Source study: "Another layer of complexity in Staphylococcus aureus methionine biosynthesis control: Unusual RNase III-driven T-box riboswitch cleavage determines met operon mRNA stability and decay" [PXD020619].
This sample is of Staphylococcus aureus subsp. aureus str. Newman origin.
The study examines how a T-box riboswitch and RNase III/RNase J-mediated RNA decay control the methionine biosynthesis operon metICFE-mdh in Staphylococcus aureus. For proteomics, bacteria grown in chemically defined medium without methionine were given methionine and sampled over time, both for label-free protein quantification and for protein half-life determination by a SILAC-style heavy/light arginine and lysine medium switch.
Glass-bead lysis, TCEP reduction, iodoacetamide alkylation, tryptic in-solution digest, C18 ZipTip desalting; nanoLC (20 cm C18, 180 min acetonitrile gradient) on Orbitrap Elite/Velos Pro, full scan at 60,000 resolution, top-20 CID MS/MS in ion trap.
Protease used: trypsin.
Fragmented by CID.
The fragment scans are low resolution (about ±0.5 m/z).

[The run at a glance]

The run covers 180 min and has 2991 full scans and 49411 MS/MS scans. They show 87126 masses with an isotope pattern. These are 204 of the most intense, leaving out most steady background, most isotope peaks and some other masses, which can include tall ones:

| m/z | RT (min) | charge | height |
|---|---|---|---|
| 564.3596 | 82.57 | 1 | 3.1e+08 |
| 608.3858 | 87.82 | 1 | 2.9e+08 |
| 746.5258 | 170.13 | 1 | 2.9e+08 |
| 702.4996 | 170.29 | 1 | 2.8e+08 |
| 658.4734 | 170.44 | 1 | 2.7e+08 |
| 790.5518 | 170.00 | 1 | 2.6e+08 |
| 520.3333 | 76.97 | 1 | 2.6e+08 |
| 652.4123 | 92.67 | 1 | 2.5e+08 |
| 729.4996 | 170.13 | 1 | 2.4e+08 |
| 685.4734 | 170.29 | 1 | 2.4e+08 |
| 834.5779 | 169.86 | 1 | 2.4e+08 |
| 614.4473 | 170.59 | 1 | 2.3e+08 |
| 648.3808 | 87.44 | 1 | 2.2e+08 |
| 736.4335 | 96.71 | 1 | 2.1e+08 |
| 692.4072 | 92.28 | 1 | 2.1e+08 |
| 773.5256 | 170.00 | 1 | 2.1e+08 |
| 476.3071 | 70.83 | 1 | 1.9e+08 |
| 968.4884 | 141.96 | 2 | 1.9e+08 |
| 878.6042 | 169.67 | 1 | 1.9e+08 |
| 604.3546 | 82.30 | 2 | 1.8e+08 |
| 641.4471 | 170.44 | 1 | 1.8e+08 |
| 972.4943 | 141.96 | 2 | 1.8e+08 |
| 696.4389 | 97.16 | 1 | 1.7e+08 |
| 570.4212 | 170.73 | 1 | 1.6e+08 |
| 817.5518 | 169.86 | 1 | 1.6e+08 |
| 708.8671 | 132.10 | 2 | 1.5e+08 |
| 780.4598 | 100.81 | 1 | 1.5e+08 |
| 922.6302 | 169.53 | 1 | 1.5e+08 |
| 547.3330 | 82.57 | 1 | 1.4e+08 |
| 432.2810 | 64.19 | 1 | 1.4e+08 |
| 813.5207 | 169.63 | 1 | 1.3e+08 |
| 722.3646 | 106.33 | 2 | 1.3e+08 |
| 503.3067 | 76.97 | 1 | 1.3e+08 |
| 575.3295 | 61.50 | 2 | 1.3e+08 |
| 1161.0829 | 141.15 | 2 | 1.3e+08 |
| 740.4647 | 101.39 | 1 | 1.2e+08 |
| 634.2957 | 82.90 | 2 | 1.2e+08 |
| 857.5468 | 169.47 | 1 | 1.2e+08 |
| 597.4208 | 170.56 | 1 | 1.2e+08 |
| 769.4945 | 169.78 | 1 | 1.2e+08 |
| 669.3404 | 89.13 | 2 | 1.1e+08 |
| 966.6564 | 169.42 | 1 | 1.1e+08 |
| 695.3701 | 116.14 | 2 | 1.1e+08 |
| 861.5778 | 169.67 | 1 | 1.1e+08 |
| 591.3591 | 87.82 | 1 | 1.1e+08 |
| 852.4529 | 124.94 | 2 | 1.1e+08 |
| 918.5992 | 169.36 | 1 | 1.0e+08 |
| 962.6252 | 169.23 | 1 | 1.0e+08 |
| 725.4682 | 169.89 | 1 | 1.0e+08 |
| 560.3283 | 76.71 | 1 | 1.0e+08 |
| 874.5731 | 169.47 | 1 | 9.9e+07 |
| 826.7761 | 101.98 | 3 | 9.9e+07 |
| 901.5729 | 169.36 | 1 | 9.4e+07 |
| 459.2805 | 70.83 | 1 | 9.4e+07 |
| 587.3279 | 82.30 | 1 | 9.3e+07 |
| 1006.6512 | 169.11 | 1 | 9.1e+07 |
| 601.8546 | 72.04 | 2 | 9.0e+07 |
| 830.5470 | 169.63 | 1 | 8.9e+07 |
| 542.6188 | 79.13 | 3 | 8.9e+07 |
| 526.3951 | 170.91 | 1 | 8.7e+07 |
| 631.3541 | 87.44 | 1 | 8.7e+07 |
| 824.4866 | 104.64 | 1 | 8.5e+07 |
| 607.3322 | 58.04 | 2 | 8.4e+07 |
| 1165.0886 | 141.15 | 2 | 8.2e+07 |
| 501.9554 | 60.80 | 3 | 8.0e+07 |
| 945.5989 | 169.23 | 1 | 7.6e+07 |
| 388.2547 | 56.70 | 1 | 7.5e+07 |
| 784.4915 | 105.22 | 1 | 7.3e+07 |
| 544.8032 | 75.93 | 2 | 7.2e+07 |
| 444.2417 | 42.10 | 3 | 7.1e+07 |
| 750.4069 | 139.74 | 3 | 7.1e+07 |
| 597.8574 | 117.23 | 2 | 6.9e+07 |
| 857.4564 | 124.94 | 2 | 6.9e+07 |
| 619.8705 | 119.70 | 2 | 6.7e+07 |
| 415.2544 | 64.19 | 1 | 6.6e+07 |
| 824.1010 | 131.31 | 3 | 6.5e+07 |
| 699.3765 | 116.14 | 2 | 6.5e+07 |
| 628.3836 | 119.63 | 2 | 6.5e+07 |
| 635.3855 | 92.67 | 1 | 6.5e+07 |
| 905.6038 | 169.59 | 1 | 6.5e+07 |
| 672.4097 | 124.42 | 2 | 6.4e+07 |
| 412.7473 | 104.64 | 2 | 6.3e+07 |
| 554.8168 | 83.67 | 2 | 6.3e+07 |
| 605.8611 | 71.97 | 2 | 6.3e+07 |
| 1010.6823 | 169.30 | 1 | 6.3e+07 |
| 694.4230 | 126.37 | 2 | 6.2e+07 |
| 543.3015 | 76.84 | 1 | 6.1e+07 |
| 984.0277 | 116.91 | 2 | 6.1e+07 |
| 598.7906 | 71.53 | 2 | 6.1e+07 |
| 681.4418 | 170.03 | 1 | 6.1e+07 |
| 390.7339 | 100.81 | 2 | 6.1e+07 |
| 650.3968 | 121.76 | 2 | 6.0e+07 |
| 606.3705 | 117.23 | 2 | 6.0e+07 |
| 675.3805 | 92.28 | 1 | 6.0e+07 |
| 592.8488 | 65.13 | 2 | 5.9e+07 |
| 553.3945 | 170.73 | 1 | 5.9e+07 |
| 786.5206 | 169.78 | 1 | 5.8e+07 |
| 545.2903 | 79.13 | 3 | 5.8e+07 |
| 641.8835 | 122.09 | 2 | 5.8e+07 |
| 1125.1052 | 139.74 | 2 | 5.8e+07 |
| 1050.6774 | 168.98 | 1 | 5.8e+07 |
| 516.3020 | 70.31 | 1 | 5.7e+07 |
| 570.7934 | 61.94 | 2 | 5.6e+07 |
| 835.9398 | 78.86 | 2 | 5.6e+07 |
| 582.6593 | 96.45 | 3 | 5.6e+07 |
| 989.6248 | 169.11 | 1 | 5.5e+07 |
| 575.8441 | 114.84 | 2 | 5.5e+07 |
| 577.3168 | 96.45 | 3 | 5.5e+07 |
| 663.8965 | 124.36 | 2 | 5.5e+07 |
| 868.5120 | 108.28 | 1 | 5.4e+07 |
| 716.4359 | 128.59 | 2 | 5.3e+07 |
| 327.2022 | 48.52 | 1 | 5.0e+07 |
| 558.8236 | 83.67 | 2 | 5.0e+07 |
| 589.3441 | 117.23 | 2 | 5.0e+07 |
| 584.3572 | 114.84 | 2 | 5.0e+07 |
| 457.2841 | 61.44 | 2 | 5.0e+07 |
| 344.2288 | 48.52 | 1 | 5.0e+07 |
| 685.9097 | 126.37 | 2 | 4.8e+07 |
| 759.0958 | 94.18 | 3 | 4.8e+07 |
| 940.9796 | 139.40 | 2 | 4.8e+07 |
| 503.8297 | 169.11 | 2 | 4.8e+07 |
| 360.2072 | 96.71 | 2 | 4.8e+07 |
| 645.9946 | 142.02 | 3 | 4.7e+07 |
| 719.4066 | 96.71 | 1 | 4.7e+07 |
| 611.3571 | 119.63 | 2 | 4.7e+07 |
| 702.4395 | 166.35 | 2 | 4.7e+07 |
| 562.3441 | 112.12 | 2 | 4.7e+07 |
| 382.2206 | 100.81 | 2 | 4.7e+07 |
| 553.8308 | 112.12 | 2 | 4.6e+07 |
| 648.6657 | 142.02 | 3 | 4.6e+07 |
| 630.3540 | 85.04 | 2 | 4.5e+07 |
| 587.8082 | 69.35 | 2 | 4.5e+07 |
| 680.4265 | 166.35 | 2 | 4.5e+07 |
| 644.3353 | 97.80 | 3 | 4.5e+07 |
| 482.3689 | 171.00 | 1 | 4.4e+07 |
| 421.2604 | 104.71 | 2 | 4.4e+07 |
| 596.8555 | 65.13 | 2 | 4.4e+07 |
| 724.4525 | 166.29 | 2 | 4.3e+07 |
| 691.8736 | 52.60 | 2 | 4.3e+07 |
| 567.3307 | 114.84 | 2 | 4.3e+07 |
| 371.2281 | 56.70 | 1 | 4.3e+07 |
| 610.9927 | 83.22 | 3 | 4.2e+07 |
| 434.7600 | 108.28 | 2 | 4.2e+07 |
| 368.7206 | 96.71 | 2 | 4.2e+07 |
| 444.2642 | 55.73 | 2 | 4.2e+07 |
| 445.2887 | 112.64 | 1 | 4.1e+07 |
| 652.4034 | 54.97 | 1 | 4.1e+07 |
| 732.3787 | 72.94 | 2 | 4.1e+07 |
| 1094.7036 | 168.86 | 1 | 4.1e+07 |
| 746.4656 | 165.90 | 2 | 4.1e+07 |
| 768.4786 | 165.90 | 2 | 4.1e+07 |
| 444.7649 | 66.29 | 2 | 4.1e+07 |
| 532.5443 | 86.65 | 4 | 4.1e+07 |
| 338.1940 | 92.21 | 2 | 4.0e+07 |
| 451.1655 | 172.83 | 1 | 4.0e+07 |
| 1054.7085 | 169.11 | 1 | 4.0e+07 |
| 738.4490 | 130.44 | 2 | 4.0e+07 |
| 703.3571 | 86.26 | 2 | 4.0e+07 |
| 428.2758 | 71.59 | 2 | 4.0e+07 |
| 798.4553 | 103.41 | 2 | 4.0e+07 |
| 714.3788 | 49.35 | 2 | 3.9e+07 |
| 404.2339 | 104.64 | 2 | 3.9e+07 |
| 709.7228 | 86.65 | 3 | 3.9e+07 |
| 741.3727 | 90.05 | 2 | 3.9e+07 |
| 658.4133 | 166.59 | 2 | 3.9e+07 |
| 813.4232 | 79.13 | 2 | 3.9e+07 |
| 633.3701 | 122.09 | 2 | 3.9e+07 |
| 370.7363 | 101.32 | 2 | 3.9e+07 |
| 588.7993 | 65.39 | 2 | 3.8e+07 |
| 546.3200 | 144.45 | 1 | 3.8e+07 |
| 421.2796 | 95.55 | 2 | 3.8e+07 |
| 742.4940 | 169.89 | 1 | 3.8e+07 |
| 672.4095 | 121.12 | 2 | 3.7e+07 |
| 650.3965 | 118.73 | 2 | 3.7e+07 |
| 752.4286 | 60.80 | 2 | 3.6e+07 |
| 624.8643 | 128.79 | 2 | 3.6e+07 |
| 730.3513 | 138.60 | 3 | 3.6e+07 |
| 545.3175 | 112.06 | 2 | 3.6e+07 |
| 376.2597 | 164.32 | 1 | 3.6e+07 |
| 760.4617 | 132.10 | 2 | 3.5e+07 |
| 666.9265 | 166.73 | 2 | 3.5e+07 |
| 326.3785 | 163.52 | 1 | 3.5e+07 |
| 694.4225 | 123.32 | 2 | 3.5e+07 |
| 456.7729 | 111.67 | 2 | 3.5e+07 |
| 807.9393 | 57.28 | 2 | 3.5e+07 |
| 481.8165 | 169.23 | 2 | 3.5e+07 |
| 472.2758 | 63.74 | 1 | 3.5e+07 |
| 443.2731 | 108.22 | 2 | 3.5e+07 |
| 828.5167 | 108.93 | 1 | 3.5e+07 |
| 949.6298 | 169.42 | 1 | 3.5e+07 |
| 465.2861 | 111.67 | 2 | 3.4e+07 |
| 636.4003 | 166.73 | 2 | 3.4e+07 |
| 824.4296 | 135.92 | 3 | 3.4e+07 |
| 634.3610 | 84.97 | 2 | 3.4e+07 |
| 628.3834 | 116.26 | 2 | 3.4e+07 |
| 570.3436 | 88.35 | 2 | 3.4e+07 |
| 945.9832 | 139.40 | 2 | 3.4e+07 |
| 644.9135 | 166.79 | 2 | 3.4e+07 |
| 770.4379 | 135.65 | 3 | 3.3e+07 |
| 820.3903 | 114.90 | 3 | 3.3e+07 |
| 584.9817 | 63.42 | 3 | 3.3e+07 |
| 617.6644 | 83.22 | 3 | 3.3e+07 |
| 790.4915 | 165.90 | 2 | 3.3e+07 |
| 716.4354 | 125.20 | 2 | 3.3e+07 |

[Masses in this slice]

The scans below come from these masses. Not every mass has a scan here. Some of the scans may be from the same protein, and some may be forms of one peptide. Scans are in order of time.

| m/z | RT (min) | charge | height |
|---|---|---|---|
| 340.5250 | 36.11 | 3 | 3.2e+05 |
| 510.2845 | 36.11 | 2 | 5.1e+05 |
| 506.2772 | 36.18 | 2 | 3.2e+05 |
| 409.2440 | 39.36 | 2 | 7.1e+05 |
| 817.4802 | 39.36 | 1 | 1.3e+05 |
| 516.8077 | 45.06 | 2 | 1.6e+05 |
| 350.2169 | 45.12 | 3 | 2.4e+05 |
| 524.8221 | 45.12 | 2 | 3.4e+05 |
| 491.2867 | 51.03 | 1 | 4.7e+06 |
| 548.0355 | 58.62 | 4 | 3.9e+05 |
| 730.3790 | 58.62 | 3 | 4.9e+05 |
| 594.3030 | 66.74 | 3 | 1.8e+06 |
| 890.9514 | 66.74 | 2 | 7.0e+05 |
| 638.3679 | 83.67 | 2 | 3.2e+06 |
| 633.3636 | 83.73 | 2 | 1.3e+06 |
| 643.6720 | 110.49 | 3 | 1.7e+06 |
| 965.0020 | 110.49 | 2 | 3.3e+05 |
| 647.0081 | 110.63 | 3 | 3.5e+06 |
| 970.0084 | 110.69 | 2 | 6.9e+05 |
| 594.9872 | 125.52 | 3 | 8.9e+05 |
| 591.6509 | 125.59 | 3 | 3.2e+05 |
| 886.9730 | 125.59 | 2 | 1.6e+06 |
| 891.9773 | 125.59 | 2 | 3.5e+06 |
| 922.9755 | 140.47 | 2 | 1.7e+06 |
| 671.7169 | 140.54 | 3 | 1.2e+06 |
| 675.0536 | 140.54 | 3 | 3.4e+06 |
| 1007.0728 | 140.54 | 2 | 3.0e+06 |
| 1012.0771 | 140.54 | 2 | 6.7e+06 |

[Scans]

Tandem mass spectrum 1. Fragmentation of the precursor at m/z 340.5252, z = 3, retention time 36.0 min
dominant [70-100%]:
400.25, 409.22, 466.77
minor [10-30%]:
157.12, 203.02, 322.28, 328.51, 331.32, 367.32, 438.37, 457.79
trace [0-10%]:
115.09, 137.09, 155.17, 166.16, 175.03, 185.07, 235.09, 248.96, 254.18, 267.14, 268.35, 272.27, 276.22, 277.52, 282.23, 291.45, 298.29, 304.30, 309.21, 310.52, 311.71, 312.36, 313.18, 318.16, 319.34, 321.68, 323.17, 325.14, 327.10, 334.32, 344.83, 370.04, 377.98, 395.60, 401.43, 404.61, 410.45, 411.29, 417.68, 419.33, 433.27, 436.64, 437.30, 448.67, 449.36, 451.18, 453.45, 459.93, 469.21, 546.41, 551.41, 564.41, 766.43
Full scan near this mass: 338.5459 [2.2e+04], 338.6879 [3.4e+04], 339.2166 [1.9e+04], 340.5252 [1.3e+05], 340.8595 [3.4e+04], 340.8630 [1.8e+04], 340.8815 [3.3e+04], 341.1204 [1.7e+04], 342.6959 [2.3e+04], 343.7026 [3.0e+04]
Marked peaks:
y1: 155.17
a2: 175.03
b2-H2O: 185.07
b2: 203.02
b4²⁺: 235.09
y2: 254.18
y5²⁺: 276.22
y6²⁺: 344.83
y3: 367.32
y7-H2O²⁺: 400.25
y7²⁺: 409.22
b8²⁺: 433.27
y4: 438.37
y8-H2O²⁺: 457.79
y8²⁺: 466.77
b4: 469.21
y5: 551.41
b7: 766.43
Suggested sequence: SDEHIALVK(+8), probability 99%
Source protein: Aconitate hydratase A (acnA, P63433)

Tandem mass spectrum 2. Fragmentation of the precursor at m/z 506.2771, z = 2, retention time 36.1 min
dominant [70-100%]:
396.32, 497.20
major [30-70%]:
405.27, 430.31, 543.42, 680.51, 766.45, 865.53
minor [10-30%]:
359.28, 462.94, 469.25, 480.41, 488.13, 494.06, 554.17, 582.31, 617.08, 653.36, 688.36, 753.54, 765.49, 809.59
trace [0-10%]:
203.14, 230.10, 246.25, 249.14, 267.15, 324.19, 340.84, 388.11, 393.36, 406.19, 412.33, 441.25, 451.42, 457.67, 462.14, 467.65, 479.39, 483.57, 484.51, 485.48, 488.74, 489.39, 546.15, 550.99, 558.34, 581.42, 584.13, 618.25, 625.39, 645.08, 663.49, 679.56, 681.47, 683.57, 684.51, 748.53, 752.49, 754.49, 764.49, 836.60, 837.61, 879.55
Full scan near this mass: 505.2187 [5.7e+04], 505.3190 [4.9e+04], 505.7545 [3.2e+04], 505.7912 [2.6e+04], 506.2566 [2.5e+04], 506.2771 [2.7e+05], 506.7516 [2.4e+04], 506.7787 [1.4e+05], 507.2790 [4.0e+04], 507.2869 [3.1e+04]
Against scan 1, the neutral mass is about 8.01 Da lighter. Shared peaks include scan 1's b2, b4 and b7. Shifted by that mass, divided by the ion's charge: that scan's y2 to 246.25, y3 to 359.28, y4 to 430.31, y5 to 543.42, y6²⁺ to 340.84.
Marked peaks:
b2: 203.14
y2: 246.25
y6²⁺: 340.84
y3: 359.28
y7-H2O²⁺: 396.32
y7²⁺: 405.27
y4-H2O: 412.33
y4: 430.31
a4: 441.25
y8²⁺: 462.94
b4: 469.25
parent-H2O²⁺: 497.20
y5: 543.42
b5: 582.31
a6: 625.39
b6: 653.36
y6-NH3: 663.49
y6: 680.51
y6 iso1: 681.47
b7: 766.45
y7: 809.59
b8: 865.53
Suggested sequence: SDEHIALVK, probability 99%
Source protein: Aconitate hydratase A (acnA, P63433)

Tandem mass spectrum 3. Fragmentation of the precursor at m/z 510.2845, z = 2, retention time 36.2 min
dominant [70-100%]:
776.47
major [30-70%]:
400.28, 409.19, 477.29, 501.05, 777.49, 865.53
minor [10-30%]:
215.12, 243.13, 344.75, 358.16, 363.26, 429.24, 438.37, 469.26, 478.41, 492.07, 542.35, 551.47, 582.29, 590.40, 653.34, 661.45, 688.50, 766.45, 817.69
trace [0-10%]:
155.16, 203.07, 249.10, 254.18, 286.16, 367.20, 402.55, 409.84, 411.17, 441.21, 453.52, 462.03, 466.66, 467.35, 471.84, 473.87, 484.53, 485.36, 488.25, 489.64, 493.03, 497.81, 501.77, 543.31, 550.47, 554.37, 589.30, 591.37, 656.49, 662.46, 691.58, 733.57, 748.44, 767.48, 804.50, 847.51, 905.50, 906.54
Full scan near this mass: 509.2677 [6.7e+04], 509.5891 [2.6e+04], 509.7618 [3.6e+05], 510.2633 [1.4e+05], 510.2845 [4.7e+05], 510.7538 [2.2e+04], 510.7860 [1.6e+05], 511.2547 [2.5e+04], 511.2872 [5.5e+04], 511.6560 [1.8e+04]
Same neutral mass as scan 1, in a different charge state and at about the same time. The peaks in common include that scan's b7, y1, y2, y3, y4, y5, y6²⁺ and y7²⁺.
Marked peaks:
y1: 155.16
b2: 203.07
y2: 254.18
y6²⁺: 344.75
y3: 367.20
y7-H2O²⁺: 400.28
y7²⁺: 409.19
y4: 438.37
a4: 441.21
b4: 469.26
parent-H2O²⁺: 501.05
y5: 551.47
a5: 554.37
b5: 582.29
b6: 653.34
y6: 688.50
b7-H2O: 748.44
b7: 766.45
b7 iso1: 767.48
y7: 817.69
b8-H2O: 847.51
b8: 865.53
Suggested sequence: SDEHIALVK(+8), probability 99%
Source protein: Aconitate hydratase A (acnA, P63433)

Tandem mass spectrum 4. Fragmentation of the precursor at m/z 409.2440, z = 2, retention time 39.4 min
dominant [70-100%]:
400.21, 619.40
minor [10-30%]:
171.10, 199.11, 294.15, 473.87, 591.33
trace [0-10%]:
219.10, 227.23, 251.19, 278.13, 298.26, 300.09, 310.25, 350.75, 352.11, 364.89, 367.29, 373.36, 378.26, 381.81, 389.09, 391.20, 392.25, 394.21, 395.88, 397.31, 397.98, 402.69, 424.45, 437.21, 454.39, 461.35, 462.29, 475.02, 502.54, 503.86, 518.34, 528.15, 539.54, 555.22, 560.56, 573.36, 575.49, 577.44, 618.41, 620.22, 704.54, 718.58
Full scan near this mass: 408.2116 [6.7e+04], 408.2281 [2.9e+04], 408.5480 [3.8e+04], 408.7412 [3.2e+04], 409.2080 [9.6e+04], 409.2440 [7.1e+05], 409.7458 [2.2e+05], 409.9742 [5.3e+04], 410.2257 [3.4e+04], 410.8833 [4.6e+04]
Marked peaks:
a2: 171.10
b2: 199.11
b3: 300.09
y5²⁺: 310.25
parent-H2O²⁺: 400.21
y3: 461.35
y4: 518.34
y5: 619.40
y5 iso1: 620.22
Suggested sequence: VVTGYLR(+10), probability 98%
Source protein: Aconitate hydratase A (acnA, P63433)

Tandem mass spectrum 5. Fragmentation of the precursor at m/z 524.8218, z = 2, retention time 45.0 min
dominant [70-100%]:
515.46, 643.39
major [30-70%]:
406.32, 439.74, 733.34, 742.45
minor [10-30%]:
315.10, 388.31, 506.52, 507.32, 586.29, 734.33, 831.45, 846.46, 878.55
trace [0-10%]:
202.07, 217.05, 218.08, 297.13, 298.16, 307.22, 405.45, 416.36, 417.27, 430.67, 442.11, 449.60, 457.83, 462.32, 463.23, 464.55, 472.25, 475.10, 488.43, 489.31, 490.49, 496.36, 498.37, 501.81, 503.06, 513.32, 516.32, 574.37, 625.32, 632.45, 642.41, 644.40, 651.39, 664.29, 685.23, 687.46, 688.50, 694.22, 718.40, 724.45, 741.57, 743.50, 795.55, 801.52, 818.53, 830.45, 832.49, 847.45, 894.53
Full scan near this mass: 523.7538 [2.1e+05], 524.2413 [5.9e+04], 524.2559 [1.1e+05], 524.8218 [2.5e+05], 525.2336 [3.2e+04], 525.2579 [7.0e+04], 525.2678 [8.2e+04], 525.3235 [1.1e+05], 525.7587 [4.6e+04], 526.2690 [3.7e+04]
Marked peaks:
b3: 307.22
b4-H2O: 388.31
b4: 406.32
y3: 417.27
y7²⁺: 439.74
y8²⁺: 496.36
parent-H2O²⁺: 515.46
y5-H2O: 625.32
b6: 632.45
y5: 643.39
y5 iso1: 644.40
y6-H2O: 724.45
y6: 742.45
y6 iso1: 743.50
b7: 795.55
y7: 878.55
b8: 894.53
Suggested sequence: GLK(+8)VPEYVK(+8), probability 99%
Source protein: Aconitate hydratase A (acnA, P63433)

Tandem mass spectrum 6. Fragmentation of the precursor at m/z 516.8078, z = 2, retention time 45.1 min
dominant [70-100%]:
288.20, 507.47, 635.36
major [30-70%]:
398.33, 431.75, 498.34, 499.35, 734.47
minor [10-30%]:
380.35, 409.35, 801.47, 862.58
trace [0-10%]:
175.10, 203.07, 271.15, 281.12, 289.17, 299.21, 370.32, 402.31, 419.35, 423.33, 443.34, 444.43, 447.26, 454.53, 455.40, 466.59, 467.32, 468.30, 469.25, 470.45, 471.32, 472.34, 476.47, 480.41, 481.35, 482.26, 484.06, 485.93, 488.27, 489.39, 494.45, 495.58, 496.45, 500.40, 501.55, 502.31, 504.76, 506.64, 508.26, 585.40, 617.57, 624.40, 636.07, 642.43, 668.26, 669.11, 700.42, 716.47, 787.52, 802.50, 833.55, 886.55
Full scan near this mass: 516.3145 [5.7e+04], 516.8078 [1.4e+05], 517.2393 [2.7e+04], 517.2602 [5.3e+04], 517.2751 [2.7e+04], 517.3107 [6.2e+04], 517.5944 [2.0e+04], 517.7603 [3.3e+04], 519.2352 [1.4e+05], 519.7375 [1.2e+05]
Marked peaks:
a3: 271.15
b3: 299.21
a4: 370.32
b4-H2O: 380.35
b4: 398.33
y3: 409.35
y7²⁺: 431.75
parent-H2O²⁺: 507.47
b6: 624.40
y5: 635.36
y6-H2O: 716.47
y6: 734.47
b7: 787.52
y7: 862.58
b8: 886.55
Suggested sequence: GLKVPEYVK, probability 99%
Source protein: Aconitate hydratase A (acnA, P63433)

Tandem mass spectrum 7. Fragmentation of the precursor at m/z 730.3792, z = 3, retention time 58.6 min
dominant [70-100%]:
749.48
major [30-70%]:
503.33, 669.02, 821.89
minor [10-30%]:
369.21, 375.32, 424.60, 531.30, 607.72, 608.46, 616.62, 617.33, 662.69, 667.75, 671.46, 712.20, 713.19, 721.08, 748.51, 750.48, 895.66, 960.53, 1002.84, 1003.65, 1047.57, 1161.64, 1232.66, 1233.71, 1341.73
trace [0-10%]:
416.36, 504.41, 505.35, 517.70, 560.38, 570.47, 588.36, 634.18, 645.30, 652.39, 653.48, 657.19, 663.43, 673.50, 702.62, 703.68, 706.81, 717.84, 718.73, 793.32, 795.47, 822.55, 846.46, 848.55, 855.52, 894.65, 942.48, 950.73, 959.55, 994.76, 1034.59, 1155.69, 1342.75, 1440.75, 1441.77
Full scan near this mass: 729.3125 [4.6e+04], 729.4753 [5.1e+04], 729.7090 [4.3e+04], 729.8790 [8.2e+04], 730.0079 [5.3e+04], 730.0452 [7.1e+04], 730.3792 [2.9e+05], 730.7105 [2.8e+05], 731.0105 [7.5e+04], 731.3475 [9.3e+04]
Marked peaks:
y3: 369.21
y6²⁺: 375.32
y4: 505.35
y5: 652.39
y12²⁺: 667.75
y18³⁺ or b19³⁺: 669.02
b13²⁺: 671.46
y19³⁺: 706.81
b14²⁺: 721.08
y6: 749.48
y6 iso1: 750.48
y14²⁺: 793.32
y15²⁺: 821.89
y7: 848.55
b8: 855.52
y16²⁺: 895.66
y8-NH3: 960.53
y18²⁺ or b19²⁺: 1002.84
y9: 1034.59
b11: 1155.69
b13: 1341.73
b13 iso1: 1342.75
b14: 1440.75
b14 iso1: 1441.77
Suggested sequence: ALSQFGK(+8)DGNEGEVPFK(+8)PSR(+10), probability 99%
Source protein: Aconitate hydratase A (acnA, P63433)

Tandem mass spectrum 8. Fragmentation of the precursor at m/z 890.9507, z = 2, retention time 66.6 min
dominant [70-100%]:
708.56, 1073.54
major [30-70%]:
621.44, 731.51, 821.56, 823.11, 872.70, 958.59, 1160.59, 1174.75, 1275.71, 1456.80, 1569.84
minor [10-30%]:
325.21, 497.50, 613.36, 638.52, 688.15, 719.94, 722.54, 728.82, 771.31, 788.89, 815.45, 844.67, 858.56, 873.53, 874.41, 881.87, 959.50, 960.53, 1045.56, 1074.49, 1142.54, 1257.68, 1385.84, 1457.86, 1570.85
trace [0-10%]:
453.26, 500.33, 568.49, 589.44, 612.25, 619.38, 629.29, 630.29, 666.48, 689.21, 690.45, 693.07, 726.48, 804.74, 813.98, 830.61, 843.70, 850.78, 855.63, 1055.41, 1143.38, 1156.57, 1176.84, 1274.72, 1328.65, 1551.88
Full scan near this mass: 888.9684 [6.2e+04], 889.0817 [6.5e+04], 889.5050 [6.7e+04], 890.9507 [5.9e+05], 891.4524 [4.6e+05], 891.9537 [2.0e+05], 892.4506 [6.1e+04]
Marked peaks:
y3: 325.21
y5: 453.26
b6-H2O: 589.44
y7: 621.44
y13²⁺: 638.52
y14²⁺: 688.15
y8-H2O or b7-H2O: 690.45
y8: 708.56
y15²⁺: 731.51
y16²⁺: 788.89
b17²⁺: 813.98
y9: 821.56
parent-H2O²⁺: 881.87
y10: 958.59
y10 iso1: 959.50
b9: 960.53
a10: 1045.56
b10 or y11: 1073.54
b11-H2O: 1142.54
b11-H2O iso1: 1143.38
b11: 1160.59
y12: 1174.75
b12: 1257.68
y13: 1275.71
b13: 1328.65
b14: 1385.84
b15: 1456.80
b15 iso1: 1457.86
b16-H2O: 1551.88
b16: 1569.84
b16 iso1: 1570.85
Suggested sequence: FGDSVTTDHISPAGAIGK(+8), probability 99%
Source protein: Aconitate hydratase A (acnA, P63433)

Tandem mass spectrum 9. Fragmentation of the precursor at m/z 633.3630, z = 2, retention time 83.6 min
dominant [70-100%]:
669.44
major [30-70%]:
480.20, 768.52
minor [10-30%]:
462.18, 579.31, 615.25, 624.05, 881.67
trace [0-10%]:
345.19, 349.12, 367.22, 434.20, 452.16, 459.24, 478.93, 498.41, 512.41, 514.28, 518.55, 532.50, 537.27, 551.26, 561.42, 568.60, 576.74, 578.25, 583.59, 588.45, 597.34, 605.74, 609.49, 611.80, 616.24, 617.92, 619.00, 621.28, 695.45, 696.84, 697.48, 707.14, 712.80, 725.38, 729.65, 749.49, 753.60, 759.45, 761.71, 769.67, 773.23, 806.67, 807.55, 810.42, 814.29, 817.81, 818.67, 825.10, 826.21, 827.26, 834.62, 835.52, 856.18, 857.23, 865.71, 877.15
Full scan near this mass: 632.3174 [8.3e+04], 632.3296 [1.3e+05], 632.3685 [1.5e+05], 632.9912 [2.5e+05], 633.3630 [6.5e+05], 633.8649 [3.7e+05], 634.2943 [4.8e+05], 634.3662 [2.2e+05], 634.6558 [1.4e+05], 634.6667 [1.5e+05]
Marked peaks:
b4-H2O: 367.22
y4: 459.24
b5-H2O: 480.20
b6-H2O: 579.31
b6: 597.34
parent-H2O²⁺: 624.05
y6: 669.44
y7: 768.52
y7 iso1: 769.67
y8: 881.67
Suggested sequence: EPGTIVPLNGLR, probability 99%
Source protein: Aconitate hydratase A (acnA, P63433)

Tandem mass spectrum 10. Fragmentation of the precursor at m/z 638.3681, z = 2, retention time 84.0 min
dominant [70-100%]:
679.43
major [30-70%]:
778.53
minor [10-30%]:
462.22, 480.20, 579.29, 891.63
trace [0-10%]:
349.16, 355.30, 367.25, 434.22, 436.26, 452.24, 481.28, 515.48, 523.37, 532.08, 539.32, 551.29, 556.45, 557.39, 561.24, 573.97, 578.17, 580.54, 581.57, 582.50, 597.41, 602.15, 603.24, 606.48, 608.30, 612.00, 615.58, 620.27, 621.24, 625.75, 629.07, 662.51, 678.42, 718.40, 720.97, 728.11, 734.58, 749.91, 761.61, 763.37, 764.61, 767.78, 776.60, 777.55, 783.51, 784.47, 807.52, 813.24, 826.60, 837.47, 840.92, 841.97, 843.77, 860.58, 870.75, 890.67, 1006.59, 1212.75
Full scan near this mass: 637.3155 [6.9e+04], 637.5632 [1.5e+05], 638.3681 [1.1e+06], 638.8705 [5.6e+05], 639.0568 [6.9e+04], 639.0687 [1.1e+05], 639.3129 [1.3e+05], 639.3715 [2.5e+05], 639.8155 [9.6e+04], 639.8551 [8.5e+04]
Against scan 9, this peptide measures about 10.01 Da heavier. The peaks in common include that scan's b6. Shifted by that mass: that scan's y6 to 679.43, y7 to 778.53, y8 to 891.63.
Marked peaks:
b4-H2O: 367.25
y4-NH3: 452.24
b5-H2O: 480.20
b5-H2O iso1: 481.28
b6-H2O: 579.29
b6: 597.41
y6: 679.43
y7: 778.53
y8: 891.63
Suggested sequence: EPGTIVPLNGLR(+10), probability 99%
Source protein: Aconitate hydratase A (acnA, P63433)

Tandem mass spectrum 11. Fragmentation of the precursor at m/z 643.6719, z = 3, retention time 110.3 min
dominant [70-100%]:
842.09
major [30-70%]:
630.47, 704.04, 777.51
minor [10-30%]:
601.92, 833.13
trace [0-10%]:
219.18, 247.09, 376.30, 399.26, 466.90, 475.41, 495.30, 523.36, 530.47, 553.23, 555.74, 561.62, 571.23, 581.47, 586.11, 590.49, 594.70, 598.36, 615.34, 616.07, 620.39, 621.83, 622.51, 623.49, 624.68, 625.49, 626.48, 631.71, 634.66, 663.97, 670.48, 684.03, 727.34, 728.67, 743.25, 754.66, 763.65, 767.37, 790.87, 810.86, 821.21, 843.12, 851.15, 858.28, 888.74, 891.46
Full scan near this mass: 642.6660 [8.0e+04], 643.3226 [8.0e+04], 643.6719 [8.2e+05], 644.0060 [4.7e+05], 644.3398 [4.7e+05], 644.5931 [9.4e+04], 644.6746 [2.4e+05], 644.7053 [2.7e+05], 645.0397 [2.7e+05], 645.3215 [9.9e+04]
Marked peaks:
a2: 219.18
b2: 247.09
b3: 376.30
a4: 495.30
b4: 523.36
y5: 571.23
y11²⁺: 601.92
y12²⁺: 630.47
b5: 670.48
y13²⁺: 704.04
y14²⁺: 777.51
y15-H2O²⁺: 833.13
y15²⁺: 842.09
y16²⁺: 891.46
Suggested sequence: FVEFFGPGVQHLPLADR, probability 99%
Source protein: Aconitate hydratase A (acnA, P63433)

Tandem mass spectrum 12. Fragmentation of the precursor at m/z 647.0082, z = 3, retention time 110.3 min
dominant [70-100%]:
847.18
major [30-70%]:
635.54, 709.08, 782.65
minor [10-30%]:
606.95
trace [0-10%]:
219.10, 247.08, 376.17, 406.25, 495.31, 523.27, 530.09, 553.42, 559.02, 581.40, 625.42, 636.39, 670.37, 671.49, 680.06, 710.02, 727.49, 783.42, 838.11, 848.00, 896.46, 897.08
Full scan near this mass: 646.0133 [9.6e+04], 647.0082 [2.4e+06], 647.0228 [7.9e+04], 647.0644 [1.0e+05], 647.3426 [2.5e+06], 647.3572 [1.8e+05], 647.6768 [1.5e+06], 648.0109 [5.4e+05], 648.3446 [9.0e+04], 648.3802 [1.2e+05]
Relative to scan 11, the neutral mass is about 10.01 Da heavier. Recurring here: scan 11's b2, b3, b4 and b5. Moved by the same mass, divided by the ion's charge: scan 11's y5 to 581.40, y11²⁺ to 606.95, y12²⁺ to 635.54, y13²⁺ to 709.08, y14²⁺ to 782.65.
Marked peaks:
a2: 219.10
b2: 247.08
b3: 376.17
a4: 495.31
b4: 523.27
y5: 581.40
y11²⁺: 606.95
y12²⁺: 635.54
b5: 670.37
b5 iso1: 671.49
y13²⁺: 709.08
b6: 727.49
y14²⁺: 782.65
y15-H2O²⁺: 838.11
y15²⁺: 847.18
Suggested sequence: FVEFFGPGVQHLPLADR(+10), probability 99%
Source protein: Aconitate hydratase A (acnA, P63433)

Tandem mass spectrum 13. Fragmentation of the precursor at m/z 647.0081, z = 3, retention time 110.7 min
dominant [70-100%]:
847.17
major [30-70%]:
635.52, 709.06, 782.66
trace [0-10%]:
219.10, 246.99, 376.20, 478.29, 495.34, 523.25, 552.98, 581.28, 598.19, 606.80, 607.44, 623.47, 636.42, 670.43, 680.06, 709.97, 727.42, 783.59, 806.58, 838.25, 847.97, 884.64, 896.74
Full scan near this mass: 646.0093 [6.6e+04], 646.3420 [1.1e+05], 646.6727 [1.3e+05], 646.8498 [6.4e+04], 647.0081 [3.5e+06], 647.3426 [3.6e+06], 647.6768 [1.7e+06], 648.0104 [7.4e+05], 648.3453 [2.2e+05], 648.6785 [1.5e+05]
The same precursor as scan 12 and at about the same time. Shared peaks include that scan's b5, b6, y5, y11²⁺, y12²⁺, y13²⁺, y14²⁺ and y15²⁺.
Marked peaks:
a2: 219.10
b2: 246.99
b3: 376.20
b4: 523.25
y5: 581.28
y11²⁺: 606.80
y12²⁺: 635.52
b5: 670.43
y13²⁺: 709.06
b6: 727.42
y14²⁺: 782.66
y15-H2O²⁺: 838.25
y15²⁺: 847.17
y16²⁺: 896.74
Suggested sequence: FVEFFGPGVQHLPLADR(+10), probability 99%
Source protein: Aconitate hydratase A (acnA, P63433)

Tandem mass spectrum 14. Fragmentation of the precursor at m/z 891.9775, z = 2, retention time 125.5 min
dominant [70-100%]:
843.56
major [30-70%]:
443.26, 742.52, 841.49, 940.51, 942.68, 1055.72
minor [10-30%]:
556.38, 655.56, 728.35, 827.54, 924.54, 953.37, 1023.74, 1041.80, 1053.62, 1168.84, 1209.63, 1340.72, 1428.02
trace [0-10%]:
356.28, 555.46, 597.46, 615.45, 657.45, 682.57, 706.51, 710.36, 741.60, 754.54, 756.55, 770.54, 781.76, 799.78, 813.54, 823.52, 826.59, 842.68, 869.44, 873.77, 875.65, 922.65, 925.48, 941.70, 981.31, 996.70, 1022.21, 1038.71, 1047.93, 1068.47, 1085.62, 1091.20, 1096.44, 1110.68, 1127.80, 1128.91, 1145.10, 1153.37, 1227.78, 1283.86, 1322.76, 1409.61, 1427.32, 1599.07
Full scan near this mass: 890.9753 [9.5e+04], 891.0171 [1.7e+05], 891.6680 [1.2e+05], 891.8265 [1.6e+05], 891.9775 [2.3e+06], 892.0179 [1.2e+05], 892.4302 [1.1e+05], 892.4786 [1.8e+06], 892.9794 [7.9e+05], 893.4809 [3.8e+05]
Marked peaks:
y3: 356.28
y4: 443.26
y5: 556.38
b6-H2O: 597.46
b6: 615.45
y6: 655.56
b7-H2O: 710.36
b7: 728.35
y7: 742.52
a8: 813.54
b8-H2O: 823.52
y8-NH3: 826.59
b8: 841.49
b8 iso1: 842.68
y8: 843.56
b9-H2O: 922.65
y9-H2O: 924.54
y9-H2O iso1: 925.48
b9: 940.51
b9 iso1: 941.70
y9: 942.68
b10-H2O: 1023.74
y10-NH3: 1038.71
b10: 1041.80
y10: 1055.72
b11-H2O: 1110.68
y11: 1168.84
b12-H2O: 1209.63
b12: 1227.78
y12: 1283.86
b13-H2O: 1322.76
b13: 1340.72
b14: 1428.02
y15 or b16: 1599.07
Suggested sequence: AIADEDLLVTSVLSGNR(+10), probability 99%
Source protein: Aconitate hydratase A (acnA, P63433)

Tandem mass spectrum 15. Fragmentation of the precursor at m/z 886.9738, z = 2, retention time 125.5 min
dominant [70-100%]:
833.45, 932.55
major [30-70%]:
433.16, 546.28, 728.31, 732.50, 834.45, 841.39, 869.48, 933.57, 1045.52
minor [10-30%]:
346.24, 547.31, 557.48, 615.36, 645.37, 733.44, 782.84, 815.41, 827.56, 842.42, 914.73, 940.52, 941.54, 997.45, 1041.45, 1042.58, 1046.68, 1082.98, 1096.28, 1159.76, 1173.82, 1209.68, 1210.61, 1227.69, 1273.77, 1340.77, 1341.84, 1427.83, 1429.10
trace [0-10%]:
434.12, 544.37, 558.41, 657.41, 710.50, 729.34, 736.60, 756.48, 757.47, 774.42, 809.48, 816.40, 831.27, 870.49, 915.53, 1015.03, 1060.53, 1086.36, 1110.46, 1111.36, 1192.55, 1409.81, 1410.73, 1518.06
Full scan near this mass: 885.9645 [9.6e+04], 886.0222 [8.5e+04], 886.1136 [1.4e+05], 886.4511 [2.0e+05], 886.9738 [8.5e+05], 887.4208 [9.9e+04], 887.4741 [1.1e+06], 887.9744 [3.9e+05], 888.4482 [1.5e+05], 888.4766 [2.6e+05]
Relative to scan 14, the neutral mass is about 10.01 Da lighter. Recurring here: scan 14's b6, b7, b8, b9, b10, b12, b13 and b14. Shifted by that mass: scan 14's y3 to 346.24, y4 to 433.16, y5 to 546.28, y6 to 645.37, y7 to 732.50.
Marked peaks:
y3: 346.24
y4: 433.16
y4 iso1: 434.12
y5: 546.28
y5 iso1: 547.31
b6: 615.36
y6: 645.37
b7: 728.31
b7 iso1: 729.34
y7: 732.50
y7 iso1: 733.44
y8-H2O: 815.41
y8: 833.45
y8 iso1: 834.45
b8: 841.39
b8 iso1: 842.42
y9: 932.55
y9 iso1: 933.57
b9: 940.52
b10: 1041.45
b10 iso1: 1042.58
y10: 1045.52
y10 iso1: 1046.68
b12-H2O: 1209.68
b12-H2O iso1: 1210.61
b12: 1227.69
y12: 1273.77
b13: 1340.77
b13 iso1: 1341.84
b14-H2O: 1409.81
b14-H2O iso1: 1410.73
b14: 1427.83
Suggested sequence: AIADEDLLVTSVLSGNR, probability 99%
Source protein: Aconitate hydratase A (acnA, P63433)

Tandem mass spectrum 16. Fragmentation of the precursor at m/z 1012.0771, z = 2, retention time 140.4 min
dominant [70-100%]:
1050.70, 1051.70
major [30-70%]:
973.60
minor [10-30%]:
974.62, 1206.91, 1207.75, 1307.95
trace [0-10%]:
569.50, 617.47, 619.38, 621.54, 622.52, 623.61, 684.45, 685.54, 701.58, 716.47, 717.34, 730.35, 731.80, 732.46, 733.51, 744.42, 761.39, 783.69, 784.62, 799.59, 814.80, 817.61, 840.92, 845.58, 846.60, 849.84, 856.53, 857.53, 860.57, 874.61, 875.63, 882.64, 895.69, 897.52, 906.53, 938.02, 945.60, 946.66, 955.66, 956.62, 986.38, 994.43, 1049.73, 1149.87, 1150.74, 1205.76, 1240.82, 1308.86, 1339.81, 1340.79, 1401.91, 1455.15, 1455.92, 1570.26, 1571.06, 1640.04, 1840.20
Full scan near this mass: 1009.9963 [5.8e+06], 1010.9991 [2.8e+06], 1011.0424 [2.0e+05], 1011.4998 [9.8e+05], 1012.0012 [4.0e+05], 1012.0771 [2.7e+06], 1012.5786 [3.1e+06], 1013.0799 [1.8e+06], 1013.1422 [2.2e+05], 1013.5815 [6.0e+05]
Marked peaks:
y6: 684.45
b6: 716.47
y7: 783.69
b7-H2O: 799.59
b7: 817.61
b8-H2O: 856.53
b8: 874.61
b8 iso1: 875.63
y8: 882.64
b9-H2O: 955.66
b9-NH3: 956.62
b9: 973.60
y10: 1050.70
y10 iso1: 1051.70
y11: 1149.87
y12: 1206.91
b12: 1240.82
y13: 1307.95
y13 iso1: 1308.86
Suggested sequence: VILQDFTGVPAVVDLASLR(+10), probability 99%
Source protein: Aconitate hydratase A (acnA, P63433)

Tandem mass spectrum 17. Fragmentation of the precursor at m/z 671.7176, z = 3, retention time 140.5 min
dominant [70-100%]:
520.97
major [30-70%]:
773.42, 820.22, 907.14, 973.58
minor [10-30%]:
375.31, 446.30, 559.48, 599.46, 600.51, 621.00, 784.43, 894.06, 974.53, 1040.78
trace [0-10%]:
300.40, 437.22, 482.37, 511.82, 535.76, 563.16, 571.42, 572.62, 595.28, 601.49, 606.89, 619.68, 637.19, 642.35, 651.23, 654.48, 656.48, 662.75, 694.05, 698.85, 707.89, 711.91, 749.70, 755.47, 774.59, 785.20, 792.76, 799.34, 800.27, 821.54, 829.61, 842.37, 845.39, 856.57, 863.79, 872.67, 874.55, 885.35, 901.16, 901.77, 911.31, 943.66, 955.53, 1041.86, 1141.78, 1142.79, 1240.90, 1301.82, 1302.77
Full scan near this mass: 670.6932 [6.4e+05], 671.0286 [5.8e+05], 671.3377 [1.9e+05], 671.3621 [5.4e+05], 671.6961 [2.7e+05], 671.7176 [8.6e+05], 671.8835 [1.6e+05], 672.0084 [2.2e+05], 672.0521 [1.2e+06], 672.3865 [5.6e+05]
Against scan 16, this peptide measures about 10.01 Da lighter. Shared peaks include that scan's b8, b9 and b12. Shifted by that mass: scan 16's y7 to 773.42, y8 to 872.67, y10 to 1040.78.
Marked peaks:
y3: 375.31
y4: 446.30
y10²⁺: 520.97
y5: 559.48
b11²⁺: 571.42
b12²⁺: 621.00
y6-H2O: 656.48
y7-H2O: 755.47
y7: 773.42
y7 iso1: 774.59
b15²⁺: 784.43
b16²⁺: 820.22
b8-H2O: 856.57
b17²⁺: 863.79
y8: 872.67
b8: 874.55
y17²⁺: 901.16
y9: 943.66
b9: 973.58
b9 iso1: 974.53
y10: 1040.78
y10 iso1: 1041.86
b11: 1141.78
b12: 1240.90
Suggested sequence: VILQDFTGVPAVVDLASLR, probability 99%
Source protein: Aconitate hydratase A (acnA, P63433)

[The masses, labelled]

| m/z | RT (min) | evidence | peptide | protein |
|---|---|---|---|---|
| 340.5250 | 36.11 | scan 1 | SDEHIALVK(+8) | acnA |
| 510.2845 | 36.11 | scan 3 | SDEHIALVK(+8) | acnA |
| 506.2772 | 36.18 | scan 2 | SDEHIALVK | acnA |
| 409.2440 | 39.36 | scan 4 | VVTGYLR(+10) | acnA |
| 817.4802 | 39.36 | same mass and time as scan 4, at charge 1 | VVTGYLR(+10) | acnA |
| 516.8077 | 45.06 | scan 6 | GLKVPEYVK | acnA |
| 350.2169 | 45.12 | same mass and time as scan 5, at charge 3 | GLK(+8)VPEYVK(+8) | acnA |
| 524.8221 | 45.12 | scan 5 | GLK(+8)VPEYVK(+8) | acnA |
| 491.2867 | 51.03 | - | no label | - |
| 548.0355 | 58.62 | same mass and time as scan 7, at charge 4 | ALSQFGK(+8)DGNEGEVPFK(+8)PSR(+10) | acnA |
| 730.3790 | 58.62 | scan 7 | ALSQFGK(+8)DGNEGEVPFK(+8)PSR(+10) | acnA |
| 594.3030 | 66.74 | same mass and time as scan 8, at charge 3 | FGDSVTTDHISPAGAIGK(+8) | acnA |
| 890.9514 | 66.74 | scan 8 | FGDSVTTDHISPAGAIGK(+8) | acnA |
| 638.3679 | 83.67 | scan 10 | EPGTIVPLNGLR(+10) | acnA |
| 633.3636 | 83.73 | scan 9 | EPGTIVPLNGLR | acnA |
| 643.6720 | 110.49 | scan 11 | FVEFFGPGVQHLPLADR | acnA |
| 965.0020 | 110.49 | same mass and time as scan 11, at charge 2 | FVEFFGPGVQHLPLADR | acnA |
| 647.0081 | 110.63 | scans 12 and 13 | FVEFFGPGVQHLPLADR(+10) | acnA |
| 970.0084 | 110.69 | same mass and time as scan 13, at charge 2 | FVEFFGPGVQHLPLADR(+10) | acnA |
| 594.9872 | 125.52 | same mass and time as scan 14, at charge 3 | AIADEDLLVTSVLSGNR(+10) | acnA |
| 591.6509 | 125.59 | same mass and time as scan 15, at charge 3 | AIADEDLLVTSVLSGNR | acnA |
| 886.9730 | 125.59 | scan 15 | AIADEDLLVTSVLSGNR | acnA |
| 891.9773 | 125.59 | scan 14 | AIADEDLLVTSVLSGNR(+10) | acnA |
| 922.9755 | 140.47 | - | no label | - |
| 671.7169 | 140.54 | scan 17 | VILQDFTGVPAVVDLASLR | acnA |
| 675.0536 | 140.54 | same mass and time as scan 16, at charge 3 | VILQDFTGVPAVVDLASLR(+10) | acnA |
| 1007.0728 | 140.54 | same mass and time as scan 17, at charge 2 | VILQDFTGVPAVVDLASLR | acnA |
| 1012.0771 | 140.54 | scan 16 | VILQDFTGVPAVVDLASLR(+10) | acnA |

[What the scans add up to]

- Scans 1, 2, 3, 4, 5, 6, 7, 8, 9, 10, 11, 12, 13, 14, 15, 16 and 17: 9 peptides of Aconitate hydratase A (acnA, P63433). These scans cover residues 66-104, 284-300, 333-341, 466-474, 483-489, 526-542, 661-672 and 677-694 of its 901 residues.